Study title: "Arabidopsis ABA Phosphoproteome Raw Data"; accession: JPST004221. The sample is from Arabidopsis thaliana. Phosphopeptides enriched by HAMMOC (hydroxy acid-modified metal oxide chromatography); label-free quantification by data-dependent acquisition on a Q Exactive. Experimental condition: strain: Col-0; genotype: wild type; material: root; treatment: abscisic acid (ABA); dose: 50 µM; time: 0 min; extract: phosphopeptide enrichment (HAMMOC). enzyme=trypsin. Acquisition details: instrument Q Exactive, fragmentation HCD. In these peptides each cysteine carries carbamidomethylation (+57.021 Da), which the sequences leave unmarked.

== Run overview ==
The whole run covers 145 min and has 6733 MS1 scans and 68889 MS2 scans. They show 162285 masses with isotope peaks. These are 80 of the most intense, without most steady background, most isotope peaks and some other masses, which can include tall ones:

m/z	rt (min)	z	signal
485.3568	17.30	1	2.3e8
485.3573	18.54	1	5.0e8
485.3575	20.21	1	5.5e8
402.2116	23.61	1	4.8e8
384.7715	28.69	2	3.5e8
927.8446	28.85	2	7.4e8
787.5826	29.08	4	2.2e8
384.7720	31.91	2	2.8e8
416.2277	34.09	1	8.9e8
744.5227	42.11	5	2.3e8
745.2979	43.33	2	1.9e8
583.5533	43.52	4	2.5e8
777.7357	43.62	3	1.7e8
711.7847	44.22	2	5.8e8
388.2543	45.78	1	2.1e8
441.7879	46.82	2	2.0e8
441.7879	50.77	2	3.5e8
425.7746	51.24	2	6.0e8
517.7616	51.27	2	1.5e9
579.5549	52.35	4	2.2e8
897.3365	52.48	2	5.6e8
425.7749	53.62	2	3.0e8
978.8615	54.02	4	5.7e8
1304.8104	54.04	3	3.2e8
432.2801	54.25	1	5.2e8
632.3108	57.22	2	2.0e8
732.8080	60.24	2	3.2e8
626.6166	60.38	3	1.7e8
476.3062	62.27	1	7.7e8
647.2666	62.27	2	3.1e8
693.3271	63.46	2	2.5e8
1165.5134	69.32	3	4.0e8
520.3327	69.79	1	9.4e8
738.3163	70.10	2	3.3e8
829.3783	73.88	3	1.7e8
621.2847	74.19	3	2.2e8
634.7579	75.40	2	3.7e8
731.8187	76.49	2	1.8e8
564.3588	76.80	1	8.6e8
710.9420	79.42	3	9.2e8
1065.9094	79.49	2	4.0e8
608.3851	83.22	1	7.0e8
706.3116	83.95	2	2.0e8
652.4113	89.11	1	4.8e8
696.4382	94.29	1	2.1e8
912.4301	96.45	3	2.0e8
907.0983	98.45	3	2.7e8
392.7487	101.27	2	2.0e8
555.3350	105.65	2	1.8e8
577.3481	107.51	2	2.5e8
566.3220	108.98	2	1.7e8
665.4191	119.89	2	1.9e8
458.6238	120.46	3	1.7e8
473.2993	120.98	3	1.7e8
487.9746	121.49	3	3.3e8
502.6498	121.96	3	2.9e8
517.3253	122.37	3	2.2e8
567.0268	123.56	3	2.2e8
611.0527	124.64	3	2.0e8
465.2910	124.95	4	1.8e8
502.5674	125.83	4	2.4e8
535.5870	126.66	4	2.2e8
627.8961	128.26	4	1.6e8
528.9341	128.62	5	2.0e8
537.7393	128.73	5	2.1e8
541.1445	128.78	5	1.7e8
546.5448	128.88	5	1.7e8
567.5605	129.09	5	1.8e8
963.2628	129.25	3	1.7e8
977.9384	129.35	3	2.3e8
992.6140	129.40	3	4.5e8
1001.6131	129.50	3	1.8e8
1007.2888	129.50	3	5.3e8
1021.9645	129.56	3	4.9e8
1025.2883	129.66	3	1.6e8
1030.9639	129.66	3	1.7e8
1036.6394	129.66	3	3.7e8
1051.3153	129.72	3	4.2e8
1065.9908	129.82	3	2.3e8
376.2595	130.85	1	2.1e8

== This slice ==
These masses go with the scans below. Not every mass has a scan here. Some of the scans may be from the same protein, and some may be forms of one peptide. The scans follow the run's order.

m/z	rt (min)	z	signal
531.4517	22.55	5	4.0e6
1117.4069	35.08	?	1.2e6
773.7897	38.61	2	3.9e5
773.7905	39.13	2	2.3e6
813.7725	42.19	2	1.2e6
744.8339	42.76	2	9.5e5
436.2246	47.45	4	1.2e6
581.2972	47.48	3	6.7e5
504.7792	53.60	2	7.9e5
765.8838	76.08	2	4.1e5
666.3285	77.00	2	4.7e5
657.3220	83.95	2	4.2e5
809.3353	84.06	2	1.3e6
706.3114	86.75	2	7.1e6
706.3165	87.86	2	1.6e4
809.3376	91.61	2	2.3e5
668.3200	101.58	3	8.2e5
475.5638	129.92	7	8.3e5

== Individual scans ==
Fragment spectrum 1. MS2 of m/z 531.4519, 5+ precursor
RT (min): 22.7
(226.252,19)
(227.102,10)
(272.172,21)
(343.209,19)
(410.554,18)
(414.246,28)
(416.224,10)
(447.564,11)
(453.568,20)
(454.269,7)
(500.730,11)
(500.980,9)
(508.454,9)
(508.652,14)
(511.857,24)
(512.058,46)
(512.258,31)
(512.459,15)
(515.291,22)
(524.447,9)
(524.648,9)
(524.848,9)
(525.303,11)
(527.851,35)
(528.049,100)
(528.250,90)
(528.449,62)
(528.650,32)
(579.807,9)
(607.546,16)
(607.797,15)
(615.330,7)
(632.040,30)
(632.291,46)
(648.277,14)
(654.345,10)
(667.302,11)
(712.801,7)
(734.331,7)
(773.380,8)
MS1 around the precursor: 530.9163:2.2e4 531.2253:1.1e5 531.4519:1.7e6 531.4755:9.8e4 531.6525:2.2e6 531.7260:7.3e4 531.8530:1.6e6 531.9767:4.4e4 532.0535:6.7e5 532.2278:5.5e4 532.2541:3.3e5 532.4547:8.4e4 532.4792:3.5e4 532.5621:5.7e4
Assignments: none
Candidate: unassigned

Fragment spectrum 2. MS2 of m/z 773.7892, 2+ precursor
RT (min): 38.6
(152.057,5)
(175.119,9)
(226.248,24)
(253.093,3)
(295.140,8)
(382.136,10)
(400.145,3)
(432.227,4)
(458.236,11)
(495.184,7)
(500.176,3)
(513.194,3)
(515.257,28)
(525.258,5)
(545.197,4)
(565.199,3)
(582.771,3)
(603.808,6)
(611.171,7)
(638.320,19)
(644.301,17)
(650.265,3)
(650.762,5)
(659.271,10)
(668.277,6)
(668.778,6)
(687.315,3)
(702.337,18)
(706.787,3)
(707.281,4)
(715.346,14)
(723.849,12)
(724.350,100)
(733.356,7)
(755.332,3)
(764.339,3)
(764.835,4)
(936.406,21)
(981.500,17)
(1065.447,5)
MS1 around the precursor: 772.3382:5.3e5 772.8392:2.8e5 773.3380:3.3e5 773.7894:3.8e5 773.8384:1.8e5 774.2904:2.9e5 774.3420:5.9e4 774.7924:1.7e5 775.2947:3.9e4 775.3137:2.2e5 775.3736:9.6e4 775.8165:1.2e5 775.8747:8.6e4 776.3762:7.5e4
Assignments: y1 +R (175.119) | y4 +PGE (458.236) | y5 +G (515.257) | y6 +E (644.301) | y8 +YE (936.406) | y9 +E (1065.447) | b5 (611.171) | y7-H2O (755.332) | y12-H3PO4²⁺ (668.277) | b5-H3PO4 (513.194) | y12-H3PO4²⁺+i (668.778)
Candidate: [Acetyl]-ASS[Phospho]NEYEEGPGER [60%] / [Acetyl]-AS[Phospho]SNEYEEGPGER [35%]
The doubt is over which residue is modified.
Protein: Eukaryotic translation initiation factor 3 subunit L (Q8H152)

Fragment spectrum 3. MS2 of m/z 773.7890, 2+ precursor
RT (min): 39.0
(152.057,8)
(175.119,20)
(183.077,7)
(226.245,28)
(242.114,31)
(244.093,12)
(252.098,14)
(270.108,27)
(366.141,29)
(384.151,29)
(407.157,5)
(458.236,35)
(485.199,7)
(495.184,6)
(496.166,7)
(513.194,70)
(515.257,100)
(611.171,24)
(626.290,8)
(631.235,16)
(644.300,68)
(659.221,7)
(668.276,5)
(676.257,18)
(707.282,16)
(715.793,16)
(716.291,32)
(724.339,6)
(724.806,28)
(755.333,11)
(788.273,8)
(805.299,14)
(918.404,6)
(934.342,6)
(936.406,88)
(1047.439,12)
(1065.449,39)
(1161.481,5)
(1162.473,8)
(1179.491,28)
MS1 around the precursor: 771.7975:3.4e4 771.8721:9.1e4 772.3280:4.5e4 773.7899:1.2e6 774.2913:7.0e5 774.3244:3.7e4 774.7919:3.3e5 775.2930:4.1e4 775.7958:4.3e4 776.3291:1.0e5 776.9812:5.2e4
Assignments: y1 +R (175.119) | y4 +PGE (458.236) | y5 +G (515.257) | y6 +E (644.300) | y8 +YE (936.406) | y9 +E (1065.449) | y10 +N (1179.491) | b5 (611.171) | y6-H2O (626.290) | y7-H2O (755.333) | y8-H2O (918.404) | y9-H2O (1047.439) | y10-H2O (1161.481) | y10-NH3 (1162.473) | y12-H3PO4²⁺ (668.276) | b2-H3PO4 (183.077) | b3-H3PO4 (270.108) | b4-H3PO4 (384.151) | b5-H3PO4 (513.194) | b6-H3PO4 (676.257) | b7-H3PO4 (805.299) | b8-H3PO4 (934.342) | precursor-H3PO4²⁺ (724.806) | NE internal (244.093) | NEY internal (407.157)
Candidate: [Acetyl]-AS[Phospho]SNEYEEGPGER [70%] / [Acetyl]-ASS[Phospho]NEYEEGPGER [30%]
The doubt is over which residue is modified.
Protein: Eukaryotic translation initiation factor 3 subunit L (Q8H152)

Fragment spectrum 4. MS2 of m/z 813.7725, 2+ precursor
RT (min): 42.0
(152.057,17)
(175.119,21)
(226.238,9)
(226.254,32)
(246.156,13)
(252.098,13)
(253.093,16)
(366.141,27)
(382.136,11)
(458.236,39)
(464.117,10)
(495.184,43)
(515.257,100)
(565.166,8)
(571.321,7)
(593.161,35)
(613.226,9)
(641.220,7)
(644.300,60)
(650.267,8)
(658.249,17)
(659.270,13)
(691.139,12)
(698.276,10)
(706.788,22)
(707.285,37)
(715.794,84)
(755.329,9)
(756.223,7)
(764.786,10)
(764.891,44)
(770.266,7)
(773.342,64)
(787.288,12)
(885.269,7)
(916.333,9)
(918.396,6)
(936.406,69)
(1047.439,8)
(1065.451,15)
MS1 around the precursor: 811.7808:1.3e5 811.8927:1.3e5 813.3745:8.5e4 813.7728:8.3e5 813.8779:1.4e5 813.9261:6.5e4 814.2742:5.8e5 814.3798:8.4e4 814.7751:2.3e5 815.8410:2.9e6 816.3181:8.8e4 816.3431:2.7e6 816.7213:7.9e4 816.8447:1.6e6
Assignments: y1 +R (175.119) | y4 +PGE (458.236) | y5 +G (515.257) | y6 +E (644.300) | y7 +E (773.342) | y8 +Y (936.406) | y9 +E (1065.451) | b5 (691.139) | y7-H2O (755.329) | y8-H2O (918.396) | y9-H2O (1047.439) | b4-H3PO4 (464.117) | b5-H3PO4 (593.161) | b6-H3PO4 (756.223) | b7-H3PO4 (885.269) | precursor-H3PO4²⁺ (764.786)
Candidate: [Acetyl]-AS[Phospho]S[Phospho]NEYEEGPGER [99%]
Protein: Eukaryotic translation initiation factor 3 subunit L (Q8H152)

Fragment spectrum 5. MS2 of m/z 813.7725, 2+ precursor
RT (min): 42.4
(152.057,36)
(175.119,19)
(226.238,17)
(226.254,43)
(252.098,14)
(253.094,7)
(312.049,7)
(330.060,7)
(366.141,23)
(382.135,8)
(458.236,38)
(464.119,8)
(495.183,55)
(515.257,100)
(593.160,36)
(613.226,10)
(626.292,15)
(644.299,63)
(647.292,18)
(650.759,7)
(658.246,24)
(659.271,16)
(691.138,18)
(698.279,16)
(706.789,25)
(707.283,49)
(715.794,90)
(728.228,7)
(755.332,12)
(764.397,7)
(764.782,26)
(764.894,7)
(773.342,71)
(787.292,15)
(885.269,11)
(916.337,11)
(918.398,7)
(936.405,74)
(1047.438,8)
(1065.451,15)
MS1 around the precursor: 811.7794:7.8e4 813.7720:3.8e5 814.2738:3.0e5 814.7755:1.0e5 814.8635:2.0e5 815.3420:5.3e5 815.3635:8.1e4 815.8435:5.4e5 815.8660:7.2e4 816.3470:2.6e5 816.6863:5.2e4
Same precursor as scan 4 and at about the same time. Shared peaks include that scan's b5, y1, y4, y5, y6, y7, y8 and y9.
Assignments: y1 +R (175.119) | y4 +PGE (458.236) | y5 +G (515.257) | y6 +E (644.299) | y7 +E (773.342) | y8 +Y (936.405) | y9 +E (1065.451) | b5 (691.138) | y6-H2O (626.292) | y7-H2O (755.332) | y8-H2O (918.398) | y9-H2O (1047.438) | b4-H3PO4 (464.119) | b5-H3PO4 (593.160) | b7-H3PO4 (885.269) | precursor-H3PO4²⁺ (764.782)
Candidate: [Acetyl]-AS[Phospho]S[Phospho]NEYEEGPGER [99%]
Protein: Eukaryotic translation initiation factor 3 subunit L (Q8H152)

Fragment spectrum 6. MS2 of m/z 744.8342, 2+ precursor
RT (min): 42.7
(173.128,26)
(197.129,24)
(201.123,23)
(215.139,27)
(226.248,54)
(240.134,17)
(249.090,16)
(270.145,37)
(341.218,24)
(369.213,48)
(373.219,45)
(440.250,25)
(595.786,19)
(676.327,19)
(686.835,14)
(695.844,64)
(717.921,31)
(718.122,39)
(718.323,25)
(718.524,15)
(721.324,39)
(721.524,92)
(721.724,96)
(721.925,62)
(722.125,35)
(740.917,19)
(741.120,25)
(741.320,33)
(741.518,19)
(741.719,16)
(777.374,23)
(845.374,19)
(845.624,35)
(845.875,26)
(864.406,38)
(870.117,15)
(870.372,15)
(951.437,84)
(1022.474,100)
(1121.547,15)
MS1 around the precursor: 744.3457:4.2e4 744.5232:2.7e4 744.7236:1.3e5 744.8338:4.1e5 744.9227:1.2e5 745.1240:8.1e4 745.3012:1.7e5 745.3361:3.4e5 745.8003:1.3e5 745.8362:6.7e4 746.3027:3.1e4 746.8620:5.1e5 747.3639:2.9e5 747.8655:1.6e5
Assignments: y3 +PTR (373.219) | y6 +TSD (676.327) | y7 +T (777.374) | y8 +S (864.406) | y9 +S (951.437) | y10 +A (1022.474) | y11 +V (1121.547) | b2 +SL (201.123) | y12-H3PO4²⁺ (595.786) | b3-H3PO4 (270.145) | b4-H3PO4 (369.213) | b5-H3PO4 (440.250) | a2 (173.128) | precursor-H3PO4²⁺ (695.844)
Candidate: SLS[Phospho]VASSTTSDPTR [95%]
Protein: Protein kinase domain-containing protein (C24_LOCUS9148, A0A5S9X2F9)

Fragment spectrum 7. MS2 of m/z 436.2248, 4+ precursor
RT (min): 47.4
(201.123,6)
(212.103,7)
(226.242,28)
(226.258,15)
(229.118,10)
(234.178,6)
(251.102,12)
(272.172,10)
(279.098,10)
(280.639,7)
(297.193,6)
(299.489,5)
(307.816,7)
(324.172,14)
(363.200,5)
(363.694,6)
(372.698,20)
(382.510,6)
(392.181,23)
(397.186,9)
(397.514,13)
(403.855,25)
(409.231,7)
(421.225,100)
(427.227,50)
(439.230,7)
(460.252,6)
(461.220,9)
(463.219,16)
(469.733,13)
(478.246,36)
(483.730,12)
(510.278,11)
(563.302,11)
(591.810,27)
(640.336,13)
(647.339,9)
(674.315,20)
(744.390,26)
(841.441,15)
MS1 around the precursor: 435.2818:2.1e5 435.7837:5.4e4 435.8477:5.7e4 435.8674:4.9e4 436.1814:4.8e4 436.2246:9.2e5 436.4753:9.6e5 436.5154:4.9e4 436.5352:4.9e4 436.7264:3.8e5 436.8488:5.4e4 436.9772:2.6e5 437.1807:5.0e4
Assignments: y2 +PR (272.172) | y3 +H (409.231) | y4 +T (510.278) | y5 +H (647.339) | y5²⁺ (324.172) | y6 +P (744.390) | y6²⁺ (372.698) | y7 +P (841.441) | y7²⁺ (421.225) | y8²⁺ +N (478.246) | y10²⁺ +GL (563.302) | y11²⁺ +G (591.810) | y12²⁺ +P (640.336) | y12³⁺ (427.227) | b2 +ID (229.118) | b3 +Y (392.181) | b4 +A (463.219) | b7 +PGG (674.315) | y6-H2O²⁺ (363.694) | y8-NH3²⁺ (469.733) | a2 (201.123) | NP internal (212.103) | DY-CO internal (251.102) | DY internal (279.098) | PGGLN internal (439.230)
Candidate: IDYAPGGLNPPHTHPR [99%]
Protein: Germin-like protein subfamily 2 member 1 (GLP4, P94014) (or a close relative)

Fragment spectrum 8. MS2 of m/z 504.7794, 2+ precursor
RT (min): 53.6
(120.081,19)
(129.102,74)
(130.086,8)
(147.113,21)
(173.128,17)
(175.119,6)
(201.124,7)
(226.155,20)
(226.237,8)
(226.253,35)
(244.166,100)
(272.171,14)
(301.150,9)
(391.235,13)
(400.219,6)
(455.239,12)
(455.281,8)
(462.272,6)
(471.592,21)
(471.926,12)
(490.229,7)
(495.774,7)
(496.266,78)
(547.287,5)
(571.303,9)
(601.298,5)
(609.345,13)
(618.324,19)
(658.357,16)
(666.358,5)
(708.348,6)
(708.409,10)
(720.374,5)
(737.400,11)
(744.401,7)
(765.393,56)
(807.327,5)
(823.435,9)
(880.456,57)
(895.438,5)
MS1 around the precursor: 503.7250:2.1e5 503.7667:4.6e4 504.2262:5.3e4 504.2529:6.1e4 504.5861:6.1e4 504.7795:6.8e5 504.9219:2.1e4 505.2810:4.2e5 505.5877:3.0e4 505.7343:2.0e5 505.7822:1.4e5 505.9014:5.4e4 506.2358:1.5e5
Assignments: y1 +K (147.113) | y2 +P (244.166) | y3 +F (391.235) | y4 +A (462.272) | y5 +F (609.345) | y6 +V (708.409) | y7 +D (823.435) | y8 +G (880.456) | b3 +KGD (301.150) | b4 +V (400.219) | b5 +F (547.287) | b6 +A (618.324) | b7 +F (765.393) | y1-H2O (129.102) | y1-NH3 (130.086) | y2-H2O (226.155) | b6-NH3 (601.298) | a7 (737.400) | precursor-H2O²⁺ (495.774) | precursor-NH3²⁺ (496.266) | F immonium (120.081)
Candidate: KGDVFAFPK [99%]
Protein: Germin-like protein subfamily 2 member 1 (GLP4, P94014)

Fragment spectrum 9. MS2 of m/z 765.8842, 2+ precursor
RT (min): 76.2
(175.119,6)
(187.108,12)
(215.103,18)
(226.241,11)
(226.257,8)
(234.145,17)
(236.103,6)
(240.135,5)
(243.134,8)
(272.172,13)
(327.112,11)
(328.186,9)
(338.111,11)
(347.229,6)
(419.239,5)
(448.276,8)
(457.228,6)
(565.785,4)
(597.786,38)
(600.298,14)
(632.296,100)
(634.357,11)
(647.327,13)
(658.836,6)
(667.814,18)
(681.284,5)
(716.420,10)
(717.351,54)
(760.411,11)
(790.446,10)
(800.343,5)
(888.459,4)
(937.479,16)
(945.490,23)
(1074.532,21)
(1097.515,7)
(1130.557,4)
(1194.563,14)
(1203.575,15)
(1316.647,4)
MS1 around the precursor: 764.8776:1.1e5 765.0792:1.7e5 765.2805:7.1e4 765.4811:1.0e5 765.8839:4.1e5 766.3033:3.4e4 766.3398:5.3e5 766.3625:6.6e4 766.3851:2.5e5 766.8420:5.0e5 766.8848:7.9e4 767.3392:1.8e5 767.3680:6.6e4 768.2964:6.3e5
Assignments: y1 +R (175.119) | y2 +P (272.172) | y3 +F (419.239) | y5 +NN (647.327) | y6 +I (760.411) | y8 +GQ (945.490) | y9 +E (1074.532) | y10 +E (1203.575) | y11²⁺ +L (658.836) | b2 +DV (215.103) | b3 +L (328.186) | b4 +E (457.228) | a2 (187.108)
Candidate: DVLEEGQINNFPR [99%]
Protein: AP-1 complex subunit gamma-2 (At1g60070, Q9ZUI6)

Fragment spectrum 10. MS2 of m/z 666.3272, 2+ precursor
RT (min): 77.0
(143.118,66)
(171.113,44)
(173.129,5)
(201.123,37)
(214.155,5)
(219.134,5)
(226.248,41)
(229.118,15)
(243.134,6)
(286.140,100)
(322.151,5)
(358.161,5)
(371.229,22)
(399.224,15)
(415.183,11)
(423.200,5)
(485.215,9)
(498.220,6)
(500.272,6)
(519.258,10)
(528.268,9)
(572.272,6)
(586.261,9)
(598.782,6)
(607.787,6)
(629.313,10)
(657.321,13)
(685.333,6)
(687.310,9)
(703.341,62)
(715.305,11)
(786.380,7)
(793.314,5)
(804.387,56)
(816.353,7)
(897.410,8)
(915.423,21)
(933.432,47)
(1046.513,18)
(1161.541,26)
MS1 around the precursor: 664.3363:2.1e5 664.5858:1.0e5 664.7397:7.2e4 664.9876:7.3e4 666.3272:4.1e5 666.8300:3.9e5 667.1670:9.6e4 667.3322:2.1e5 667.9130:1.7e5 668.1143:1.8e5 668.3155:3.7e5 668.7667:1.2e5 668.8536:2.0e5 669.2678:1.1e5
Assignments: y2 +TV (219.134) | y4 +HY (519.258) | y6 +PS (703.341) | y7 +T (804.387) | y8 +E (933.432) | y9 +I (1046.513) | y10 +D (1161.541) | b2 +GL (171.113) | b3 +D (286.140) | b4 +I (399.224) | b5 +E (528.268) | b6 +T (629.313) | b11²⁺ (607.787) | y2-H2O (201.123) | y6-H2O (685.333) | y7-H2O (786.380) | y8-H2O (915.423) | y10-H2O²⁺ (572.272) | b11-H2O²⁺ (598.782) | a2 (143.118) | a4 (371.229) | a5 (500.272) | precursor-H2O²⁺ (657.321) | LD internal (229.118) | IE internal (243.134) | PSH internal (322.151) | DIE internal (358.161) | ETPS internal (415.183) | TPSH internal (423.200) | PSHY internal (485.215) | PSHYT internal (586.261)
Candidate: GLDIETPSHYTV [99%]
Protein: ATPase 2, plasma membrane-type (AHA2, P19456)

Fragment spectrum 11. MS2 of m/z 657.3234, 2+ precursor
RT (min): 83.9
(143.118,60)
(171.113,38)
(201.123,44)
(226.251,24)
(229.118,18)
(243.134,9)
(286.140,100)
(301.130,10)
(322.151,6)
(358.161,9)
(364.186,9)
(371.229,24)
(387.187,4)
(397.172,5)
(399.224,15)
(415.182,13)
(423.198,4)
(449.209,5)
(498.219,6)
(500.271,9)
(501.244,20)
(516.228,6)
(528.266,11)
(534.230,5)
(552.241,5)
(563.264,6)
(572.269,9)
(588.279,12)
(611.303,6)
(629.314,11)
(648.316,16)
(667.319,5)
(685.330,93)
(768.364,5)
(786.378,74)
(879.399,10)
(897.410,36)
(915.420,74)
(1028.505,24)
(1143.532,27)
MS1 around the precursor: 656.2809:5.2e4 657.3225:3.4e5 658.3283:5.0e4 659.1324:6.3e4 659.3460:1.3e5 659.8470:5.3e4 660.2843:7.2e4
Compared with scan 10, this peptide measures about 18.01 Da lighter. Shared peaks include that scan's b2, b3, b4, b5 and b6. Moved by the same mass: scan 10's y2 to 201.123, y4 to 501.244, y6 to 685.330, y7 to 786.378, y8 to 915.420.
Assignments: y2 +T[Dehydrated]V (201.123) | y3 +Y (364.186) | y4 +H (501.244) | y5 +S (588.279) | y6 +P (685.330) | y7 +T (786.378) | y8 +E (915.420) | y9 +I (1028.505) | y10 +D (1143.532) | y10²⁺ (572.269) | b2 +GL (171.113) | b3 +D (286.140) | b4 +I (399.224) | b5 +E (528.266) | b6 +T (629.314) | y6-H2O (667.319) | y7-H2O (768.364) | y8-H2O (897.410) | y8-H2O²⁺ (449.209) | y10-H2O²⁺ (563.264) | b6-H2O (611.303) | a2 (143.118) | a4 (371.229) | a5 (500.271) | precursor-H2O²⁺ (648.316) | LD internal (229.118) | IE internal (243.134) | HY internal (301.130) | PSH internal (322.151) | DIE internal (358.161) | ETPS internal (415.182) | TPSH internal (423.198)
Candidate: GLDIETPSHYT[Dehydrated]V [85%]
Protein: ATPase 2, plasma membrane-type (AHA2, P19456)

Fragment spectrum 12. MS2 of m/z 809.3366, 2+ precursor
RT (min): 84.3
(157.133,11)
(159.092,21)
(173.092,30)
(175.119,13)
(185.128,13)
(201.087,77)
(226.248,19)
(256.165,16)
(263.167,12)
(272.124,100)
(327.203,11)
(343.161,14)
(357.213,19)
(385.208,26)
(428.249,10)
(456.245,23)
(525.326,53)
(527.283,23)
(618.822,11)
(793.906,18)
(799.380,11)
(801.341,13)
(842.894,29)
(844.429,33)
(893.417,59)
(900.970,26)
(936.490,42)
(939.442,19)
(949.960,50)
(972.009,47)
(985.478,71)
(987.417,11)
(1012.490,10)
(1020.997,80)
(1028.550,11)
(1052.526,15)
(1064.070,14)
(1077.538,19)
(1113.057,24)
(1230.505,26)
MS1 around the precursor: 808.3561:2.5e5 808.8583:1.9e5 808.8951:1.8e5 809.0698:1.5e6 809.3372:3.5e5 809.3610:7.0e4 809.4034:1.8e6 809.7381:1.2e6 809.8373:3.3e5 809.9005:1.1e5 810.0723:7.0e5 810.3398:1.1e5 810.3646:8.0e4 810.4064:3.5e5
Assignments: y7 (801.341) | y8 +W (987.417) | y11 +GGE (1230.505) | W immonium (159.092)
Candidate: NSWGGEWGDN[Deamidated]GYFK [30%]
Protein: Thiol protease aleurain-like (At3g45310, Q8RWQ9), if the peptide is right

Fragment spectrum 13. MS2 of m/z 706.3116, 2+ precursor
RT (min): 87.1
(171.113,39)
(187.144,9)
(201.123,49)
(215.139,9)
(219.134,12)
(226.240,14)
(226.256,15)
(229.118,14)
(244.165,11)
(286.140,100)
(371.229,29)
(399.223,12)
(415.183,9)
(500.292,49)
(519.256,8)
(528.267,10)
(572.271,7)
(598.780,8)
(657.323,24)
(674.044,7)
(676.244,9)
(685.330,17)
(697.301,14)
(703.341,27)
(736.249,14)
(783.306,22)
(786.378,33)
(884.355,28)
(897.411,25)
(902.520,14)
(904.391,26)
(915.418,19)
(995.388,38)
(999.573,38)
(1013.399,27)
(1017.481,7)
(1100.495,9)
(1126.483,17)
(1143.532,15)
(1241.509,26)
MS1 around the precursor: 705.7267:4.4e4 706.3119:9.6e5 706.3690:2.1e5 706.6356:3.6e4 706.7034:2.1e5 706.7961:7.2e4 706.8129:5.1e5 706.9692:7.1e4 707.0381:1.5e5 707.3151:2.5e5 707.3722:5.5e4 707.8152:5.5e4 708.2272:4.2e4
Against scan 10, the neutral mass is about 79.97 Da heavier. Recurring here: scan 10's b2, b3, b4, b5, y2 and y4. Moved by the same mass: scan 10's y6 to 783.306, y7 to 884.355, y8 to 1013.399, y9 to 1126.483, y10 to 1241.509.
Assignments: y2 +TV (219.134) | y4 +HY (519.256) | y6 +PS[Phospho] (783.306) | y7 +T (884.355) | y8 +E (1013.399) | y9 +I (1126.483) | y10 +D (1241.509) | b2 +GL (171.113) | b3 +D (286.140) | b4 +I (399.223) | b5 +E (528.267) | y2-H2O (201.123) | y6-H3PO4 (685.330) | y7-H3PO4 (786.378) | y8-H3PO4 (915.418) | y8-H2O (995.388) | y10-H3PO4 (1143.532) | y10-H3PO4²⁺ (572.271) | b11-H3PO4²⁺ (598.780) | a4 (371.229) | precursor-H3PO4²⁺ (657.323) | precursor-H2O²⁺ (697.301) | LD internal (229.118)
Candidate: GLDIETPS[Phospho]HYTV [60%] / GLDIET[Phospho]PSHYTV [35%]
The doubt is over which residue is modified.
Protein: ATPase 2, plasma membrane-type (AHA2, P19456)

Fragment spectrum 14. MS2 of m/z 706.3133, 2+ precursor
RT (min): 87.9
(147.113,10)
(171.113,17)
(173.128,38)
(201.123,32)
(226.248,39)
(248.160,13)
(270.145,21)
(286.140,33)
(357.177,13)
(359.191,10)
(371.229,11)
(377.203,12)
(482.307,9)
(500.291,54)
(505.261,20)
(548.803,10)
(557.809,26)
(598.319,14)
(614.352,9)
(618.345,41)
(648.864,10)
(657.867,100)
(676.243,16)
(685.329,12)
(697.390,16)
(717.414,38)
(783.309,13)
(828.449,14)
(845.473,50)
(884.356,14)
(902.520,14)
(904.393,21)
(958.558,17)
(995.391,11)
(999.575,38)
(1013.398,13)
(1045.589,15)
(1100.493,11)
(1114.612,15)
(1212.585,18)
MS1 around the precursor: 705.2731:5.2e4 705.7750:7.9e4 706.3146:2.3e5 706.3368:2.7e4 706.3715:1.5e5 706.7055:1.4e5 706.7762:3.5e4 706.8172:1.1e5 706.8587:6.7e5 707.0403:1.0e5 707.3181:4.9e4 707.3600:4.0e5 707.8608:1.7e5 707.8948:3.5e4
Relative to scan 10, this peptide measures about 79.97 Da heavier. The peaks in common include that scan's b2 and b3. Shifted by that mass: that scan's y6 to 783.309, y7 to 884.356, y8 to 1013.398.
Assignments: y6 (783.309) | y7 +T (884.356) | y8 +E (1013.398) | b2 +GL (171.113) | b3 +D (286.140) | y2-H3PO4 (201.123) | y6-H3PO4 (685.329) | y8-H2O (995.391)
Candidate: GLDIETPSHYT[Phospho]V [50%] / GLDIETPS[Phospho]HYTV [45%]
The doubt is over which residue is modified.
Protein: ATPase 2, plasma membrane-type (AHA2, P19456)

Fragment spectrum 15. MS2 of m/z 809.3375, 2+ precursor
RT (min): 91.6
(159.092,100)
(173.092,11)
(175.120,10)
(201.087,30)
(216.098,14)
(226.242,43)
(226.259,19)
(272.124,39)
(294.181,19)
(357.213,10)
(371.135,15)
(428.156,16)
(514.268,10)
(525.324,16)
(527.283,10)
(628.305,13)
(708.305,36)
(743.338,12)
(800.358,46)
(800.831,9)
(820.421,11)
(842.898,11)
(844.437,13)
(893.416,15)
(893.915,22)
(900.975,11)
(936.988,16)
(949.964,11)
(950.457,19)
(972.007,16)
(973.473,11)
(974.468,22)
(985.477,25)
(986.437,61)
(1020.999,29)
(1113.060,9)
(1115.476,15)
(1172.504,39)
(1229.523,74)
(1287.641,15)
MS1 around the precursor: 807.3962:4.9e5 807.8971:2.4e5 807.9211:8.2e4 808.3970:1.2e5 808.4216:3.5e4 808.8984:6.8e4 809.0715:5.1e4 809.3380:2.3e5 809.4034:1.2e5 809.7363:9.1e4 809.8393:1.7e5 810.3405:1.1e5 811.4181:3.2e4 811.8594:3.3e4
Assignments: y2 +FK (294.181) | y4 +GY (514.268) | y5 +N (628.305) | y6 +D (743.338) | y7 +G (800.358) | y8 +W (986.437) | y9 +E (1115.476) | y10 +G (1172.504) | y11 +G (1229.523) | y12²⁺ +W (708.305) | b3-H2O (371.135) | b4-H2O (428.156) | W immonium (159.092)
Candidate: N[Deamidated]SWGGEWGDNGYFK [85%] / NSWGGEWGDNGYFK via the M+1 peak [10%]
The 1 Da shift has two readings: isotope or deamidation.
Protein: Thiol protease aleurain-like (At3g45310, Q8RWQ9)

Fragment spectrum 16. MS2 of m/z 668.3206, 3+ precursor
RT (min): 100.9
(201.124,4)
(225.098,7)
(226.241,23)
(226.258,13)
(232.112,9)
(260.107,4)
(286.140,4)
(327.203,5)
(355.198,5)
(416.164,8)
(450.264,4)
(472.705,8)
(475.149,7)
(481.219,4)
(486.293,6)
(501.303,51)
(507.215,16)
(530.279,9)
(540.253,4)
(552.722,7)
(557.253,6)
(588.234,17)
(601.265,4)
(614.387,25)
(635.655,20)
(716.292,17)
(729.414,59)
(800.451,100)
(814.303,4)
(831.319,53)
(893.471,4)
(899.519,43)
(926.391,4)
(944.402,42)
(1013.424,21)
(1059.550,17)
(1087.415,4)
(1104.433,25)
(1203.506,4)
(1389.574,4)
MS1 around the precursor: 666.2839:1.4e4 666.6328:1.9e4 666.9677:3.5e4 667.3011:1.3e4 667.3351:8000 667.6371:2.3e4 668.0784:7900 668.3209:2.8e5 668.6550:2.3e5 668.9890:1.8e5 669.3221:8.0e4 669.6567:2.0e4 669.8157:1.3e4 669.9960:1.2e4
Assignments: y5 (501.303) | y6 +L (614.387) | y7 +D (729.414) | y8 +A (800.451) | y9 +V (899.519) | y9²⁺ (450.264) | y10 +C (1059.550) | y10²⁺ (530.279) | b4 (475.149) | b5 +L (588.234) | b6 +Q (716.292) | b7 +D (831.319) | b8 +L (944.402) | b9 +C (1104.433) | b10 +V (1203.506) | b12 +AD (1389.574) | b8-H2O (926.391) | b9-NH3 (1087.415) | CV-CO internal (232.112) | CV internal (260.107) | VAD internal (286.140) | LPSG internal (355.198) | PDM[Oxidation]LQ internal (601.265)
Candidate: DPDM[Oxidation]LQDLCVADLPSGIK [98%]
Protein: Germin-like protein subfamily 2 member 1 (GLP4, P94014)

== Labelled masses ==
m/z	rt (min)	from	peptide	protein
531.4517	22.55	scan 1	not assigned	-
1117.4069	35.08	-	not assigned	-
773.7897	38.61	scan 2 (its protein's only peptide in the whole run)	[Acetyl]-ASS[Phospho]NEYEEGPGER (site uncertain)	Eukaryotic translation initiation factor 3 subunit L (Q8H152) (rests on one peptide)
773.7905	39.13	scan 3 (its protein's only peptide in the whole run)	[Acetyl]-AS[Phospho]SNEYEEGPGER (site uncertain)	Eukaryotic translation initiation factor 3 subunit L (Q8H152) (rests on one peptide)
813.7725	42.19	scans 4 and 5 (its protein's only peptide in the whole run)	[Acetyl]-AS[Phospho]S[Phospho]NEYEEGPGER	Eukaryotic translation initiation factor 3 subunit L (Q8H152) (rests on one peptide)
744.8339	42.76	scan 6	SLS[Phospho]VASSTTSDPTR	Protein kinase domain-containing protein (A0A5S9X2F9)
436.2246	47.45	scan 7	IDYAPGGLNPPHTHPR	GLP4 (or a close relative)
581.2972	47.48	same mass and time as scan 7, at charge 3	IDYAPGGLNPPHTHPR	GLP4 (or a close relative)
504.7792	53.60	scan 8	KGDVFAFPK	GLP4
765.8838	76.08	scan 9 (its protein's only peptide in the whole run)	DVLEEGQINNFPR	At1g60070 (rests on one peptide)
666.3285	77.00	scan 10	GLDIETPSHYTV	AHA2
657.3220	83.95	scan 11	GLDIETPSHYT[Dehydrated]V	AHA2
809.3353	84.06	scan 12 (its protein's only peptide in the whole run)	NSWGGEWGDN[Deamidated]GYFK (only a guess)	At3g45310, if the peptide is right (rests on one peptide)
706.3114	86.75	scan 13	GLDIETPS[Phospho]HYTV (site uncertain)	AHA2
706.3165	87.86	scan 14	GLDIETPSHYT[Phospho]V (site uncertain)	AHA2
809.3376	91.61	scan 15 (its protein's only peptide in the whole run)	N[Deamidated]SWGGEWGDNGYFK	At3g45310 (rests on one peptide)
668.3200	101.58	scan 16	DPDM[Oxidation]LQDLCVADLPSGIK	GLP4
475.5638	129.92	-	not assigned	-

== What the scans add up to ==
- Scans 7, 8 and 16: 3 peptides of Germin-like protein subfamily 2 member 1 (GLP4, P94014). These scans cover residues 24-41, 98-113 and 143-151 of its 219 residues. 1 of the peptides could also come from a close relative.